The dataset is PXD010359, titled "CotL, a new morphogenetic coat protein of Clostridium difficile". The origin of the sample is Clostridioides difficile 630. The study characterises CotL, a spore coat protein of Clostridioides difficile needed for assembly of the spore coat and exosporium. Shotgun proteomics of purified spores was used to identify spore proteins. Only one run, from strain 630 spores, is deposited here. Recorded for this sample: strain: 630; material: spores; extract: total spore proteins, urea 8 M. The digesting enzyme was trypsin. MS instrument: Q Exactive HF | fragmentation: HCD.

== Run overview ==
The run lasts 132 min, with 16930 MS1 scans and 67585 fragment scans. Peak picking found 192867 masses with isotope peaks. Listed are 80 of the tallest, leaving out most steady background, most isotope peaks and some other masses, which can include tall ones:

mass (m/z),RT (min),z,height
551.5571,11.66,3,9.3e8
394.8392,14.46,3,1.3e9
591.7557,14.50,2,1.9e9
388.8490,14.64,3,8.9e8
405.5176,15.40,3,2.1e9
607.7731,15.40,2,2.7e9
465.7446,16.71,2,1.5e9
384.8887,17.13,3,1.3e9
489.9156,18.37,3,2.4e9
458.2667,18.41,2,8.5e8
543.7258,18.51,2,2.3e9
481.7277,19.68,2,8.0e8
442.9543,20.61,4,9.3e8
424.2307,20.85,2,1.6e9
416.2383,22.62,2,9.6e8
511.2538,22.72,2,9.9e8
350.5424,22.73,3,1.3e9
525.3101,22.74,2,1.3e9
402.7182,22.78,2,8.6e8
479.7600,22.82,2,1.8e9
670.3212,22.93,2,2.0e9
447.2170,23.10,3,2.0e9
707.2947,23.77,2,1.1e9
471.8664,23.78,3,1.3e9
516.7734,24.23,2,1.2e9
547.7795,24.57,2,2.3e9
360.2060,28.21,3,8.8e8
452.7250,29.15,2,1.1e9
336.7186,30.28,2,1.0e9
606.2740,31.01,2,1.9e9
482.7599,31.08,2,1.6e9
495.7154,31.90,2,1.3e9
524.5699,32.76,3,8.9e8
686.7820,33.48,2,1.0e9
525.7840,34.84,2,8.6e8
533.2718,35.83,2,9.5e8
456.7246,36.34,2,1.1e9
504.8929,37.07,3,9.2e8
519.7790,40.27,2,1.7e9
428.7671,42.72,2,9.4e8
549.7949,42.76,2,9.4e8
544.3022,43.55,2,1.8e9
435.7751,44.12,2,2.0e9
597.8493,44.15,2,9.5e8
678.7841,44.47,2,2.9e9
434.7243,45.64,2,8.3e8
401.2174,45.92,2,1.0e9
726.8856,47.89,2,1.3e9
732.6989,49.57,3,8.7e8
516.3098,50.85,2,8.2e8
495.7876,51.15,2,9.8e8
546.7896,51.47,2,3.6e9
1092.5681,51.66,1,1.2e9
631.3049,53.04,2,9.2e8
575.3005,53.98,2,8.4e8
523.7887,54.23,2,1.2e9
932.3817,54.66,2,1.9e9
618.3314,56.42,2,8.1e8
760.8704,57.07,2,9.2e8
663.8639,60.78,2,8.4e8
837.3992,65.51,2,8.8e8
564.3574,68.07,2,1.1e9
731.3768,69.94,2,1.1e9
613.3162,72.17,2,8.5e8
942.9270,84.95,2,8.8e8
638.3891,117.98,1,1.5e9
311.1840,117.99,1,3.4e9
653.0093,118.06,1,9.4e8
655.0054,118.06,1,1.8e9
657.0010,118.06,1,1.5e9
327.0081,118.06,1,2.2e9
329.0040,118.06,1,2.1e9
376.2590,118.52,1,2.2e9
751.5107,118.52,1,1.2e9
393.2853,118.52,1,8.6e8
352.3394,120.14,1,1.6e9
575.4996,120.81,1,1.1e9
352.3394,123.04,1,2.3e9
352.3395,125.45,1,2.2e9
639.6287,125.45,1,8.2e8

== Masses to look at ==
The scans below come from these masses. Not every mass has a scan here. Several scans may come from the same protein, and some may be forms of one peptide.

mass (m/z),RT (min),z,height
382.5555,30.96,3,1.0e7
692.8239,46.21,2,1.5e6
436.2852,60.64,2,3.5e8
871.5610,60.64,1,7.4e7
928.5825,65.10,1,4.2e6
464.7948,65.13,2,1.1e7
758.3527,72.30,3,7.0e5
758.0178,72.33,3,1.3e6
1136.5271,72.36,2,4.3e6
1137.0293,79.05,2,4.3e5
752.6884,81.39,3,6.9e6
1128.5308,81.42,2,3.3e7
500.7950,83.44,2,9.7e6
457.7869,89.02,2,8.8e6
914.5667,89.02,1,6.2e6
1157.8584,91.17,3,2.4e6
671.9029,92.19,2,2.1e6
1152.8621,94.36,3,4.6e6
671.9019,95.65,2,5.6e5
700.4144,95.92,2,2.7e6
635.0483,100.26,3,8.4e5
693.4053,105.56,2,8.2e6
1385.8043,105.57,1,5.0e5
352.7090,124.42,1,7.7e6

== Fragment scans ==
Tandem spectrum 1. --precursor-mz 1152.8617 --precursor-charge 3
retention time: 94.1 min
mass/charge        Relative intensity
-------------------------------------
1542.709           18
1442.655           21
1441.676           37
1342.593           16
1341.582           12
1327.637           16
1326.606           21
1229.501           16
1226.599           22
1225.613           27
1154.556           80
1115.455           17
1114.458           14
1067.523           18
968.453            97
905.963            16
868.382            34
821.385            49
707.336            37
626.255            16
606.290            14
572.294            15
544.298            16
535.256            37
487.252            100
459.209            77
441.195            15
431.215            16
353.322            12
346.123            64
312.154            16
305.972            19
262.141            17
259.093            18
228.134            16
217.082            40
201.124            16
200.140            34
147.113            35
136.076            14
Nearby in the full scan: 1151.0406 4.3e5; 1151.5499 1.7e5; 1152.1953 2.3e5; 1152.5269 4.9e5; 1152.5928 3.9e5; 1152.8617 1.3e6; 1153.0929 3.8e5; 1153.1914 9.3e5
Peptide call: ISEEIPFEHDIEMDNLTDTASVFNTAC(cam)IDK isolated at M+2
Reliability: favoured, 80%
Also possible: ISEEIPFEHDIEMDN(deam)LTDTASVFNTAC(cam)IDK isolated at M+1 (outside chance, 10%)
Deamidation and a 13C precursor both add about 1 Da.
From: Spore coat protein (sipL, Q181G7)
Ions assigned (best match):
m/z 147.113: y1
m/z 200.140: int. NL-CO
m/z 201.124: b2
m/z 217.082: int. SE
m/z 228.134: int. NL
m/z 259.093: int. EE
m/z 262.141: y2
m/z 312.154: b3-H2O
m/z 346.123: int. SEE
m/z 431.215: a4
m/z 441.195: b4-H2O
m/z 459.209: b4
m/z 535.256: y4
m/z 544.298: a5
m/z 572.294: b5
m/z 606.290: y5
m/z 626.255: int. PFEHD
m/z 707.336: y6
m/z 821.385: y7
m/z 968.453: y8
m/z 1067.523: y9
m/z 1154.556: y10
m/z 1441.676: y13
m/z 1542.709: y14

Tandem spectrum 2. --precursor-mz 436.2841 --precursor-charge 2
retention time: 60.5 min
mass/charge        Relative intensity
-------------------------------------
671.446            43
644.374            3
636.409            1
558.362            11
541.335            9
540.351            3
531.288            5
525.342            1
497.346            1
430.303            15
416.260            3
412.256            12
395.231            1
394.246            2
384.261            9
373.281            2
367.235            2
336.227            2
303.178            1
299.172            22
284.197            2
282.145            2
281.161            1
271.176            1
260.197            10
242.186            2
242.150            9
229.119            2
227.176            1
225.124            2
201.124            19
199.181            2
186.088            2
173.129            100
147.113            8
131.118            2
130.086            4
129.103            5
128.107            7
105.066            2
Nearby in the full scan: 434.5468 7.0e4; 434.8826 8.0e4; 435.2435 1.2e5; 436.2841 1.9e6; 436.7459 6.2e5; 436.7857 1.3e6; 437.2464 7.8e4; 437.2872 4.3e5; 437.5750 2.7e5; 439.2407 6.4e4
Peptide call: SIIQGIIK
Reliability: secure, 99%
Also possible: nothing close
From: Spore coat protein (sipL, Q181G7)
Ions assigned:
m/z 129.103: y1-H2O
m/z 130.086: y1-NH3
m/z 147.113: y1
m/z 173.129: a2
m/z 186.088: int. QG
m/z 199.181: int. II-CO
m/z 201.124: b2
m/z 227.176: int. II
m/z 242.150: int. IQ
m/z 242.186: y2-H2O
m/z 260.197: y2
m/z 284.197: int. GII
m/z 299.172: int. IQG
m/z 336.227: y6^2
m/z 373.281: y3
m/z 412.256: int. IIQG
m/z 430.303: y4
m/z 541.335: y5-NH3
m/z 558.362: y5
m/z 671.446: y6

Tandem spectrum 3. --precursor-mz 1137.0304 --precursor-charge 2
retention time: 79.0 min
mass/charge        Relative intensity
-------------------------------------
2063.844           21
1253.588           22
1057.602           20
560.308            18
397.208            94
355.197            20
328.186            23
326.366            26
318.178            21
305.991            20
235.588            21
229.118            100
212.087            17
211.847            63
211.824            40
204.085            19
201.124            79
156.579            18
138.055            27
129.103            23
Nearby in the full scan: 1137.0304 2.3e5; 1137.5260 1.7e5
Peptide call: DIVSVC(cam)PTM(ox)SIENSYIEGNK isolated at M+1
Reliability: probable, 90%
Also possible: nothing close
From: Spore coat protein (sipL, Q181G7)
Ions assigned:
m/z 129.103: y1-H2O
m/z 201.124: a2
m/z 229.118: b2
m/z 318.178: y3
m/z 328.186: b3
m/z 397.208: b4-H2O
m/z 560.308: y5
m/z 1253.588: y11

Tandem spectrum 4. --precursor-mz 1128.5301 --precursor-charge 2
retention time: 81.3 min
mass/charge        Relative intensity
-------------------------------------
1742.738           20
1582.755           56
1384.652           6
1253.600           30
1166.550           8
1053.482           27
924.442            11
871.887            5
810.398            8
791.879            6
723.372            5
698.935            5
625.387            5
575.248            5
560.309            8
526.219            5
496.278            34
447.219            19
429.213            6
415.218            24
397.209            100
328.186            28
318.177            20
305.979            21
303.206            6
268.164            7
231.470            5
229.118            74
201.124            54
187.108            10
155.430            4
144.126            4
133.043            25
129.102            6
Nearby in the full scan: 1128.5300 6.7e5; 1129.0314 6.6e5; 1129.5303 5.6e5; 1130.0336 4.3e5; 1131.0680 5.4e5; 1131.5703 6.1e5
Peptide call: DIVSVC(cam)PTMSIENSYIEGNK
Reliability: secure, 99%
Also possible: nothing close
From: Spore coat protein (sipL, Q181G7)
Ions assigned:
m/z 129.102: y1-H2O
m/z 133.043: C(cam) immonium
m/z 187.108: int. VS
m/z 201.124: a2
m/z 229.118: b2
m/z 318.177: y3
m/z 328.186: b3
m/z 397.209: b4-H2O
m/z 415.218: b4
m/z 429.213: y4-H2O
m/z 447.219: y4
m/z 496.278: b5-H2O
m/z 560.309: y5
m/z 723.372: y6
m/z 791.879: y14^2
m/z 810.398: y7
m/z 871.887: y15^2
m/z 924.442: y8
m/z 1053.482: y9
m/z 1253.600: y11
m/z 1384.652: y12
m/z 1582.755: y14

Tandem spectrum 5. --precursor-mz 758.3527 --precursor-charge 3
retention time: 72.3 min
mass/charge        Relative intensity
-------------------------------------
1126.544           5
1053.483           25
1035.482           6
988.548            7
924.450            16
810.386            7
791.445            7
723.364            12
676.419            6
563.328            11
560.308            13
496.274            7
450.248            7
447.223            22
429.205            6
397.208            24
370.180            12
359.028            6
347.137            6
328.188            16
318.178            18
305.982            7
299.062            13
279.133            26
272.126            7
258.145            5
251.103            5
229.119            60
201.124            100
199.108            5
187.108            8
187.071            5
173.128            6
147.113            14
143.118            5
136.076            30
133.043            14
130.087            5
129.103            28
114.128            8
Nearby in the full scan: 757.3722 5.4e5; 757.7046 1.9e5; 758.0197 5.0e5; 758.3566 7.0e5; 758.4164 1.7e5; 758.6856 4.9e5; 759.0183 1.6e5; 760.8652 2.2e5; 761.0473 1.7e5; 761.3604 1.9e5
Peptide call: DIVSVC(cam)PTM(ox)SIENSYIEGNK isolated at M+1
Reliability: secure, 99%
Also possible: nothing close
From: Spore coat protein (sipL, Q181G7)
Ions assigned:
m/z 129.103: y1-H2O
m/z 130.087: y1-NH3
m/z 133.043: C(cam) immonium
m/z 136.076: Y immonium
m/z 147.113: y1
m/z 187.071: int. EG
m/z 187.108: int. VS
m/z 199.108: int. PT
m/z 201.124: a2
m/z 229.119: b2
m/z 251.103: int. SY
m/z 318.178: y3
m/z 328.188: b3
m/z 347.137: int. SVC(cam)
m/z 397.208: b4-H2O
m/z 429.205: y4-H2O
m/z 447.223: y4
m/z 496.274: b5-H2O
m/z 560.308: y5
m/z 723.364: y6
m/z 810.386: y7
m/z 924.450: y8
m/z 1035.482: y9-H2O
m/z 1053.483: y9

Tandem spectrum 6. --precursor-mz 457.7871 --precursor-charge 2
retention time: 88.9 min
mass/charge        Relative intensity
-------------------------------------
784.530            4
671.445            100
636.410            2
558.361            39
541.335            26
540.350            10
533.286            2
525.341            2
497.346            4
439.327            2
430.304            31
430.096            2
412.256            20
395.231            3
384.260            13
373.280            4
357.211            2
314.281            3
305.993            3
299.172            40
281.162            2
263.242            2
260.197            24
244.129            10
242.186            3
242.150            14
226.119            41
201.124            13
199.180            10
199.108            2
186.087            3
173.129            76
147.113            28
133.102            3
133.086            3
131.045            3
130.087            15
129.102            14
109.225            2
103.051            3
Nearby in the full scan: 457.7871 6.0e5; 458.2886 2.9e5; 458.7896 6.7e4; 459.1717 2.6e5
Relative to scan 2, this peptide measures about 43.01 Da heavier. Shared peaks include that scan's y1, y2, y3, y4, y5 and y6. Moved by the same mass: that scan's b2 to 244.129.
Peptide call: (carb)-SIIQGIIK
Reliability: probable, 90%
Also possible: nothing close
From: Spore coat protein (sipL, Q181G7)
Ions assigned:
m/z 103.051: a1
m/z 129.102: y1-H2O
m/z 130.087: y1-NH3
m/z 131.045: b1
m/z 147.113: y1
m/z 186.087: int. QG
m/z 226.119: b2-H2O
m/z 242.150: int. IQ
m/z 242.186: y2-H2O
m/z 244.129: b2
m/z 260.197: y2
m/z 299.172: int. IQG
m/z 357.211: b3
m/z 373.280: y3
m/z 412.256: int. IIQG
m/z 430.304: y4
m/z 541.335: y5-NH3
m/z 558.361: y5
m/z 671.445: y6
m/z 784.530: y7

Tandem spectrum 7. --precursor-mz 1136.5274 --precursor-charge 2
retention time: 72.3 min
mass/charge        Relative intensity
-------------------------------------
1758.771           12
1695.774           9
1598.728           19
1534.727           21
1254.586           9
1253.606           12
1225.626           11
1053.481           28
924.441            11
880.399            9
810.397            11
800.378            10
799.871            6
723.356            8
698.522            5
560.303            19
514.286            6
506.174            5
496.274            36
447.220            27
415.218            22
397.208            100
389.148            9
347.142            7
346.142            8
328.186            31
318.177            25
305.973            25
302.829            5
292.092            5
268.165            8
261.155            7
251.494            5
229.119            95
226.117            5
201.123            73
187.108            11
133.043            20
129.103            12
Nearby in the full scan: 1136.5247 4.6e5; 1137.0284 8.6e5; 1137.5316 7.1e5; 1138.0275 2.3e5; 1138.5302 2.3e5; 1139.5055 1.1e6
Against scan 4, this peptide measures about 15.99 Da heavier. Recurring here: that scan's b4, y3, y4, y5, y7, y8, y9 and y11. Shifted by that mass, divided by the ion's charge: scan 4's y14 to 1598.728, y14^2 to 799.871.
Peptide call: DIVSVC(cam)PTM(ox)SIENSYIEGNK
Reliability: secure, 99%
Also possible: nothing close
From: Spore coat protein (sipL, Q181G7)
Ions assigned:
m/z 129.103: y1-H2O
m/z 133.043: C(cam) immonium
m/z 187.108: int. VS
m/z 201.123: a2
m/z 229.119: b2
m/z 261.155: y2
m/z 318.177: y3
m/z 328.186: b3
m/z 346.142: int. PTM(ox)
m/z 397.208: b4-H2O
m/z 415.218: b4
m/z 447.220: y4
m/z 496.274: b5-H2O
m/z 506.174: int. C(cam)PTM(ox)
m/z 514.286: b5
m/z 560.303: y5
m/z 799.871: y14^2
m/z 800.378: y14^2 iso1
m/z 810.397: y7
m/z 924.441: y8
m/z 1053.481: y9
m/z 1253.606: y11
m/z 1534.727: y14-CH4SO
m/z 1598.728: y14
m/z 1758.771: y15

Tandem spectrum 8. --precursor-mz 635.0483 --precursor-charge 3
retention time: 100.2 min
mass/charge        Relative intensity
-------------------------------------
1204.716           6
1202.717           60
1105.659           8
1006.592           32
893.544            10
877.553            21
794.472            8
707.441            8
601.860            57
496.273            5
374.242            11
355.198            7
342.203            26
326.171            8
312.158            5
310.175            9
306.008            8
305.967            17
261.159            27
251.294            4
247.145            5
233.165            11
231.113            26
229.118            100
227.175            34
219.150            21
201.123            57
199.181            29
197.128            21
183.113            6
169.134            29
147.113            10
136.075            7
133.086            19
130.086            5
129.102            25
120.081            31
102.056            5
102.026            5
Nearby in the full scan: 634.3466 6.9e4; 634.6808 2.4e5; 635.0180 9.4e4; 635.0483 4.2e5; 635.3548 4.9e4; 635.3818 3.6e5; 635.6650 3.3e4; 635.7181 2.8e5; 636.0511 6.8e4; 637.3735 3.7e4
Peptide call: VEILFVPVEGLK(cam)LVYK
Reliability: favoured, 70%
Also possible: nothing close
From: Spore coat protein (sipL, Q181G7), if the peptide is right
Ions assigned:
m/z 102.056: E immonium
m/z 120.081: F immonium
m/z 129.102: y1-H2O
m/z 130.086: y1-NH3
m/z 136.075: Y immonium
m/z 147.113: y1
m/z 169.134: int. VP-CO
m/z 197.128: int. VP
m/z 199.181: int. IL-CO
m/z 201.123: a2
m/z 219.150: int. FV-CO
m/z 227.175: int. IL
m/z 229.118: b2
m/z 233.165: int. LF-CO
m/z 247.145: int. FV
m/z 261.159: int. LF
m/z 310.175: y2
m/z 326.171: int. PVE
m/z 342.203: b3
m/z 374.242: int. ILF
m/z 496.273: int. PVEGL
m/z 601.860: y10^2
m/z 707.441: y5
m/z 877.553: y7
m/z 1006.592: y8
m/z 1105.659: y9
m/z 1202.717: y10

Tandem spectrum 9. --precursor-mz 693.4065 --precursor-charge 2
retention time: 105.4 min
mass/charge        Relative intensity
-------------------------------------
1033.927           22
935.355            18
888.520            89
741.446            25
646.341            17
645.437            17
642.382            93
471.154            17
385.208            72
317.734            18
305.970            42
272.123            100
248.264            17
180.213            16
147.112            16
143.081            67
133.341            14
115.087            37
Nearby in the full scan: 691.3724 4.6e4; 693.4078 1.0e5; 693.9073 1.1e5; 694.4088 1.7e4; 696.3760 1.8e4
Peptide call: (carb)-VEILFVPVEGLK
Reliability: probable, 85%
Also possible: nothing close
From: Spore coat protein (sipL, Q181G7)
Ions assigned:
m/z 115.087: a1
m/z 143.081: b1
m/z 147.112: y1
m/z 272.123: b2
m/z 385.208: b3
m/z 642.382: y6
m/z 741.446: y7
m/z 888.520: y8

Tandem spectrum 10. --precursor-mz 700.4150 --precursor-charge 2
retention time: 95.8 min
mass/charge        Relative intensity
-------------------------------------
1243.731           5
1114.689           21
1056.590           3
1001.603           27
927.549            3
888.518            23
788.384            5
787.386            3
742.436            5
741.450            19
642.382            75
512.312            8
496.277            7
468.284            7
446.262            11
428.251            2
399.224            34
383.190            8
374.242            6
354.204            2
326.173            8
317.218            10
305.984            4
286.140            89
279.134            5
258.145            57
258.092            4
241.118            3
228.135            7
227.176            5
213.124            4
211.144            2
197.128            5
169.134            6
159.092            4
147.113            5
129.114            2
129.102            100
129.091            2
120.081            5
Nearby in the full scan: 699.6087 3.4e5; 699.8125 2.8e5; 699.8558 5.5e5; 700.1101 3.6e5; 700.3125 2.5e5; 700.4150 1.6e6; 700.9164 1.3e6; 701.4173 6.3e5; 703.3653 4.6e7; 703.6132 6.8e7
Against scan 9, this peptide measures about 14.02 Da heavier. The peaks in common include scan 9's y1, y6, y7 and y8. Shifted by that mass: scan 9's b2 to 286.140, b3 to 399.224.
Peptide call: (cam)-VEILFVPVEGLK
Reliability: probable, 85%
Also possible: nothing close
From: Spore coat protein (sipL, Q181G7)
Ions assigned:
m/z 120.081: F immonium
m/z 129.102: a1
m/z 147.113: y1
m/z 169.134: int. VP-CO
m/z 197.128: int. VP
m/z 227.176: int. IL
m/z 258.145: a2
m/z 286.140: b2
m/z 317.218: y3
m/z 326.173: int. PVE
m/z 374.242: int. ILF
m/z 383.190: int. PVEG
m/z 399.224: b3
m/z 428.251: y4-H2O
m/z 446.262: y4
m/z 496.277: int. PVEGL
m/z 512.312: b4
m/z 642.382: y6
m/z 741.450: y7
m/z 888.518: y8
m/z 1001.603: y9
m/z 1114.689: y10
m/z 1243.731: y11

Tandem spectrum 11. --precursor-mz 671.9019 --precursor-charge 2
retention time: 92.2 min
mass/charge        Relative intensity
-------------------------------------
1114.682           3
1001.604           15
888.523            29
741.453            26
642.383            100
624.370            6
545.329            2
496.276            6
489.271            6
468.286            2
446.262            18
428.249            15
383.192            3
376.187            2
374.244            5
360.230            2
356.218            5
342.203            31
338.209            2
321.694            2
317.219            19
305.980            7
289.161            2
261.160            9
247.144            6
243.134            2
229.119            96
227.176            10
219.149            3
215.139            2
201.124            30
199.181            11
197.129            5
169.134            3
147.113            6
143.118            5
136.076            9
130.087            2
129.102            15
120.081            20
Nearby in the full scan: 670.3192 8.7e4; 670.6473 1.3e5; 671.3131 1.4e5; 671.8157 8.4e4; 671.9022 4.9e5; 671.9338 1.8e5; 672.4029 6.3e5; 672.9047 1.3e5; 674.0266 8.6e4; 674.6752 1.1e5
Against scan 10, the neutral mass is about 57.03 Da lighter. Shared peaks include that scan's y1, y3, y4, y6, y7, y8, y9 and y10. Shifted by that mass: scan 10's b2 to 229.119, b3 to 342.203.
Peptide call: VEILFVPVEGLK
Reliability: secure, 99%
Also possible: nothing close
From: Spore coat protein (sipL, Q181G7)
Ions assigned:
m/z 120.081: F immonium
m/z 129.102: y1-H2O
m/z 130.087: y1-NH3
m/z 147.113: y1
m/z 169.134: int. VP-CO
m/z 197.129: int. VP
m/z 199.181: int. IL-CO
m/z 201.124: a2
m/z 215.139: int. EI-CO
m/z 219.149: int. FV-CO
m/z 227.176: int. IL
m/z 229.119: b2
m/z 243.134: int. EI
m/z 247.144: int. FV
m/z 261.160: int. LF
m/z 317.219: y3
m/z 321.694: y6^2
m/z 338.209: int. EIL-H2O
m/z 342.203: b3
m/z 356.218: int. EIL
m/z 360.230: int. LFV
m/z 374.244: int. ILF
m/z 383.192: int. PVEG
m/z 428.249: y4-H2O
m/z 446.262: y4
m/z 496.276: int. PVEGL
m/z 545.329: y5
m/z 624.370: y6-H2O
m/z 642.383: y6
m/z 741.453: y7
m/z 888.523: y8
m/z 1001.604: y9
m/z 1114.682: y10

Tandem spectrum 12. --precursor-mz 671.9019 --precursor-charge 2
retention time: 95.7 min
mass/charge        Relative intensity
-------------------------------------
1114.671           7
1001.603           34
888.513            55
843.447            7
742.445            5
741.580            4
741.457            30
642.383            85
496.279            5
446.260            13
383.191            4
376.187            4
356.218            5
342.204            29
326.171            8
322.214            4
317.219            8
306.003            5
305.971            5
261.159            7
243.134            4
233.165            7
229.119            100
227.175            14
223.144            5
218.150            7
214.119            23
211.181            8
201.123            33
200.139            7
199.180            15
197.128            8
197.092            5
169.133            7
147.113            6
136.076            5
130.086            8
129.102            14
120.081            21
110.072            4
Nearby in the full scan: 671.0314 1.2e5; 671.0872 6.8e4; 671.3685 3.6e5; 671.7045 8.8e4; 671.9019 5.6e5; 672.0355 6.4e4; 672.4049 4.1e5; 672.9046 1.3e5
The same precursor as scan 11, but 3 min later. Recurring here: scan 11's b3, y1, y3, y4, y6, y7, y8 and y9.
Peptide call: VEILFVPVEGLK
Reliability: secure, 99%
Also possible: nothing close
From: Spore coat protein (sipL, Q181G7)
Ions assigned:
m/z 120.081: F immonium
m/z 129.102: y1-H2O
m/z 130.086: y1-NH3
m/z 147.113: y1
m/z 169.133: int. VP-CO
m/z 197.128: int. VP
m/z 199.180: int. IL-CO
m/z 201.123: a2
m/z 227.175: int. IL
m/z 229.119: b2
m/z 233.165: int. LF-CO
m/z 243.134: int. EI
m/z 261.159: int. LF
m/z 317.219: y3
m/z 326.171: int. PVE
m/z 342.204: b3
m/z 356.218: int. EIL
m/z 383.191: int. PVEG
m/z 446.260: y4
m/z 496.279: int. PVEGL
m/z 642.383: y6
m/z 741.457: y7
m/z 888.513: y8
m/z 1001.603: y9

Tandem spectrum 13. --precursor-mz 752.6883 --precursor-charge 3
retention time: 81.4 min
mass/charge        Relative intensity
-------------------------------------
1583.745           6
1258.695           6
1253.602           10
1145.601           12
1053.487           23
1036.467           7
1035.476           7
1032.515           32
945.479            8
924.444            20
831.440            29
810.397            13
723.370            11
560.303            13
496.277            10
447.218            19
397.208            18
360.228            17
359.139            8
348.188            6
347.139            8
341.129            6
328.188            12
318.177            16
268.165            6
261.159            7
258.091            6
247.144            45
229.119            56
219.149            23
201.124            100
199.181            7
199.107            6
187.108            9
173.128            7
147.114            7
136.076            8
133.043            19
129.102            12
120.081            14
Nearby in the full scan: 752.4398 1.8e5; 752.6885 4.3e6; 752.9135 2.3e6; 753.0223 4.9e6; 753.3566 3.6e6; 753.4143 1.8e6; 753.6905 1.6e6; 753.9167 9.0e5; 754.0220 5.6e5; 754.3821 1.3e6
The same neutral mass as scan 4, in a different charge state and at about the same time. The peaks in common include that scan's y3, y4, y5, y6, y7, y8, y9 and y11.
Peptide call: DIVSVC(cam)PTMSIENSYIEGNK
Reliability: secure, 99%
Also possible: nothing close
From: Spore coat protein (sipL, Q181G7)
Ions assigned:
m/z 129.102: y1-H2O
m/z 133.043: C(cam) immonium
m/z 136.076: Y immonium
m/z 147.114: y1
m/z 187.108: int. VS
m/z 199.107: int. PT
m/z 201.124: a2
m/z 229.119: b2
m/z 258.091: int. C(cam)P
m/z 261.159: y2
m/z 318.177: y3
m/z 328.188: b3
m/z 341.129: int. C(cam)PT-H2O
m/z 347.139: int. SVC(cam)
m/z 359.139: int. C(cam)PT
m/z 397.208: b4-H2O
m/z 447.218: y4
m/z 496.277: b5-H2O
m/z 560.303: y5
m/z 723.370: y6
m/z 810.397: y7
m/z 924.444: y8
m/z 1035.476: y9-H2O
m/z 1036.467: y9-NH3
m/z 1053.487: y9
m/z 1253.602: y11
Likely interfering peptide: VFLISNPC(cam)LLNSK (2+, m/z 752.91): b2 247.144, y3 348.188, b3 360.228, y7 831.440, y8 945.479, y9 1032.515, y10 1145.601

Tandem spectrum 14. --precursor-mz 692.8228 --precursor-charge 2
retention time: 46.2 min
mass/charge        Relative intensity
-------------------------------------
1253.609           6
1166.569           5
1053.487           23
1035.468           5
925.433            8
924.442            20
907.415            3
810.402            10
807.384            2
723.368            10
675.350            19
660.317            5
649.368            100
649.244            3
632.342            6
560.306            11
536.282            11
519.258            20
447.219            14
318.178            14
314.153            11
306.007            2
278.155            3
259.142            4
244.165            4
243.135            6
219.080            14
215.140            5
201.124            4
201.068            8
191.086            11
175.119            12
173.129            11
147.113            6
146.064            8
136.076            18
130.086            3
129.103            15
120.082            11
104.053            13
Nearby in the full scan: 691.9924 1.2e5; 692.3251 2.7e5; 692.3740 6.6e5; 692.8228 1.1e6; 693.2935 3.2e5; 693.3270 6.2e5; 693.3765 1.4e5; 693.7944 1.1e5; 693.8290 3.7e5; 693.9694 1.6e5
Compared with scan 13, this peptide measures about 871.41 Da lighter. Shared peaks include scan 13's y3, y4, y5, y6, y7, y8, y9 and y11.
Peptide call: MSIENSYIEGNK
Reliability: secure, 99%
Also possible: nothing close
From: Spore coat protein (sipL, Q181G7)
Ions assigned:
m/z 104.053: M immonium
m/z 129.103: y1-H2O
m/z 130.086: y1-NH3
m/z 136.076: Y immonium
m/z 147.113: y1
m/z 173.129: int. SI-CO
m/z 191.086: a2
m/z 201.068: b2-H2O
m/z 201.124: int. SI
m/z 215.140: int. IE-CO
m/z 219.080: b2
m/z 243.135: int. IE
m/z 314.153: b3-H2O
m/z 318.178: y3
m/z 447.219: y4
m/z 560.306: y5
m/z 723.368: y6
m/z 810.402: y7
m/z 907.415: y8-NH3
m/z 924.442: y8
m/z 1035.468: y9-H2O
m/z 1053.487: y9
m/z 1166.569: y10
m/z 1253.609: y11

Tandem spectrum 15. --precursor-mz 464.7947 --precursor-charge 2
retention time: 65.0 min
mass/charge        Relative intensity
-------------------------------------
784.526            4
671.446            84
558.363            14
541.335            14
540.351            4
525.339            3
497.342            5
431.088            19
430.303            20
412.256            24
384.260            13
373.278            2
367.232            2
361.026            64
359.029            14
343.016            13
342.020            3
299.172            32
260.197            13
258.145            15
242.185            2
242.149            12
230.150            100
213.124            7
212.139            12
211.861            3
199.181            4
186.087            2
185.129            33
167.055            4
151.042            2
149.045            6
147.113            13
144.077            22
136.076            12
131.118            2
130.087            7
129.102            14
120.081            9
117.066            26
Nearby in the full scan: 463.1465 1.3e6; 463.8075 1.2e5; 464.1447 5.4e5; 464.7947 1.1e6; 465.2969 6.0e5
Against scan 2, the neutral mass is about 57.02 Da heavier. The peaks in common include that scan's y1, y2, y3, y4, y5 and y6. Shifted by that mass: that scan's b2 to 258.145.
Peptide call: (cam)-SIIQGIIK
Reliability: probable, 85%
Also possible: nothing close
From: Spore coat protein (sipL, Q181G7)
Ions assigned:
m/z 117.066: a1
m/z 129.102: y1-H2O
m/z 130.087: y1-NH3
m/z 147.113: y1
m/z 186.087: int. QG
m/z 230.150: a2
m/z 242.149: int. IQ
m/z 242.185: y2-H2O
m/z 258.145: b2
m/z 260.197: y2
m/z 299.172: int. IQG
m/z 373.278: y3
m/z 384.260: y7-NH3^2
m/z 412.256: int. IIQG
m/z 430.303: y4
m/z 541.335: y5-NH3
m/z 558.363: y5
m/z 671.446: y6
m/z 784.526: y7

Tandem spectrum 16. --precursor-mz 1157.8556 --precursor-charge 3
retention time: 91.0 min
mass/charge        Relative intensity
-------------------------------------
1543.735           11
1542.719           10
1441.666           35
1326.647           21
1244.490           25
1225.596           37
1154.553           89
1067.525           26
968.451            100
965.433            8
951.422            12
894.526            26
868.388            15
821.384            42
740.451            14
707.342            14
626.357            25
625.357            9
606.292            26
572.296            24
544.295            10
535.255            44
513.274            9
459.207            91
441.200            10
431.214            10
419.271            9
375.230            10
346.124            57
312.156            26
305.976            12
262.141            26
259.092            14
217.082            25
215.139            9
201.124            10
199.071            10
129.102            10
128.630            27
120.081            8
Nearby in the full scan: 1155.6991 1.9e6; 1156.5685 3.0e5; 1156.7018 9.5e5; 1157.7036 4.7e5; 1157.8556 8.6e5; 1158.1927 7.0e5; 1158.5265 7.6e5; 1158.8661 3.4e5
Peptide call: ISEEIPFEHDIEM(ox)DN(deam)LTDTASVFNTAC(cam)IDK
Reliability: uncertain, 55%
Also possible: ISEEIPFEHDIEM(ox)DNLTDTASVFNTAC(cam)IDK isolated at M+1 (outside chance, 30%)
Deamidation and a 13C precursor both add about 1 Da.
From: Spore coat protein (sipL, Q181G7)
Ions assigned (best match):
m/z 120.081: F immonium
m/z 129.102: y1-H2O
m/z 199.071: int. SE-H2O
m/z 201.124: b2
m/z 215.139: int. LT
m/z 217.082: int. SE
m/z 259.092: int. EE
m/z 262.141: y2
m/z 312.156: b3-H2O
m/z 346.124: int. SEE
m/z 375.230: y3
m/z 431.214: a4
m/z 441.200: b4-H2O
m/z 459.207: b4
m/z 535.255: y4
m/z 572.296: b5
m/z 606.292: y5
m/z 707.342: y6
m/z 821.384: y7
m/z 951.422: y8-NH3
m/z 965.433: b16^2
m/z 968.451: y8
m/z 1067.525: y9
m/z 1154.553: y10
m/z 1225.596: y11
m/z 1326.647: y12
m/z 1441.666: y13
m/z 1542.719: y14
m/z 1543.735: y14 iso1

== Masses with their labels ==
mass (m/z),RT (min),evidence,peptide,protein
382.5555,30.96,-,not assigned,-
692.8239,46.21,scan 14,MSIENSYIEGNK,sipL
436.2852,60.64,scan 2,SIIQGIIK,sipL
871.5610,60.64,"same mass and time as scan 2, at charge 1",SIIQGIIK,sipL
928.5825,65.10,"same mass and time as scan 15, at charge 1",(cam)-SIIQGIIK,sipL
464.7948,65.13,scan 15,(cam)-SIIQGIIK,sipL
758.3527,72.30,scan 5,DIVSVC(cam)PTM(ox)SIENSYIEGNK isolated at M+1,sipL
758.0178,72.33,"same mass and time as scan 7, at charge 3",DIVSVC(cam)PTM(ox)SIENSYIEGNK,sipL
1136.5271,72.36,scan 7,DIVSVC(cam)PTM(ox)SIENSYIEGNK,sipL
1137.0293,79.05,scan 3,DIVSVC(cam)PTM(ox)SIENSYIEGNK isolated at M+1,sipL
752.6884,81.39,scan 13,DIVSVC(cam)PTMSIENSYIEGNK,sipL
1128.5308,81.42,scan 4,DIVSVC(cam)PTMSIENSYIEGNK,sipL
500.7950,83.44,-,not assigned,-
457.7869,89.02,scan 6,(carb)-SIIQGIIK,sipL
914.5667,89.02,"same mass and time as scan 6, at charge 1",(carb)-SIIQGIIK,sipL
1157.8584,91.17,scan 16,ISEEIPFEHDIEM(ox)DN(deam)LTDTASVFNTAC(cam)IDK (uncertain),sipL
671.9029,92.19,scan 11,VEILFVPVEGLK,sipL
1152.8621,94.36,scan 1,ISEEIPFEHDIEMDNLTDTASVFNTAC(cam)IDK isolated at M+2 (uncertain),sipL
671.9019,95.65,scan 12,VEILFVPVEGLK,sipL
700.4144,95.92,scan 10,(cam)-VEILFVPVEGLK,sipL
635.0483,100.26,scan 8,VEILFVPVEGLK(cam)LVYK (uncertain),"sipL, if the peptide is right"
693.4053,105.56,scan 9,(carb)-VEILFVPVEGLK,sipL
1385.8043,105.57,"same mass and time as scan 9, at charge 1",(carb)-VEILFVPVEGLK,sipL
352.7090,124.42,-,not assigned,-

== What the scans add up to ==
- Scans 1, 2, 3, 4, 5, 6, 7, 9, 10, 11, 12, 13, 14, 15 and 16: 5 peptides of Spore coat protein (sipL, Q181G7). These scans cover residues 342-381 and 386-415 of its 516 residues. Scan 8 may belong here too.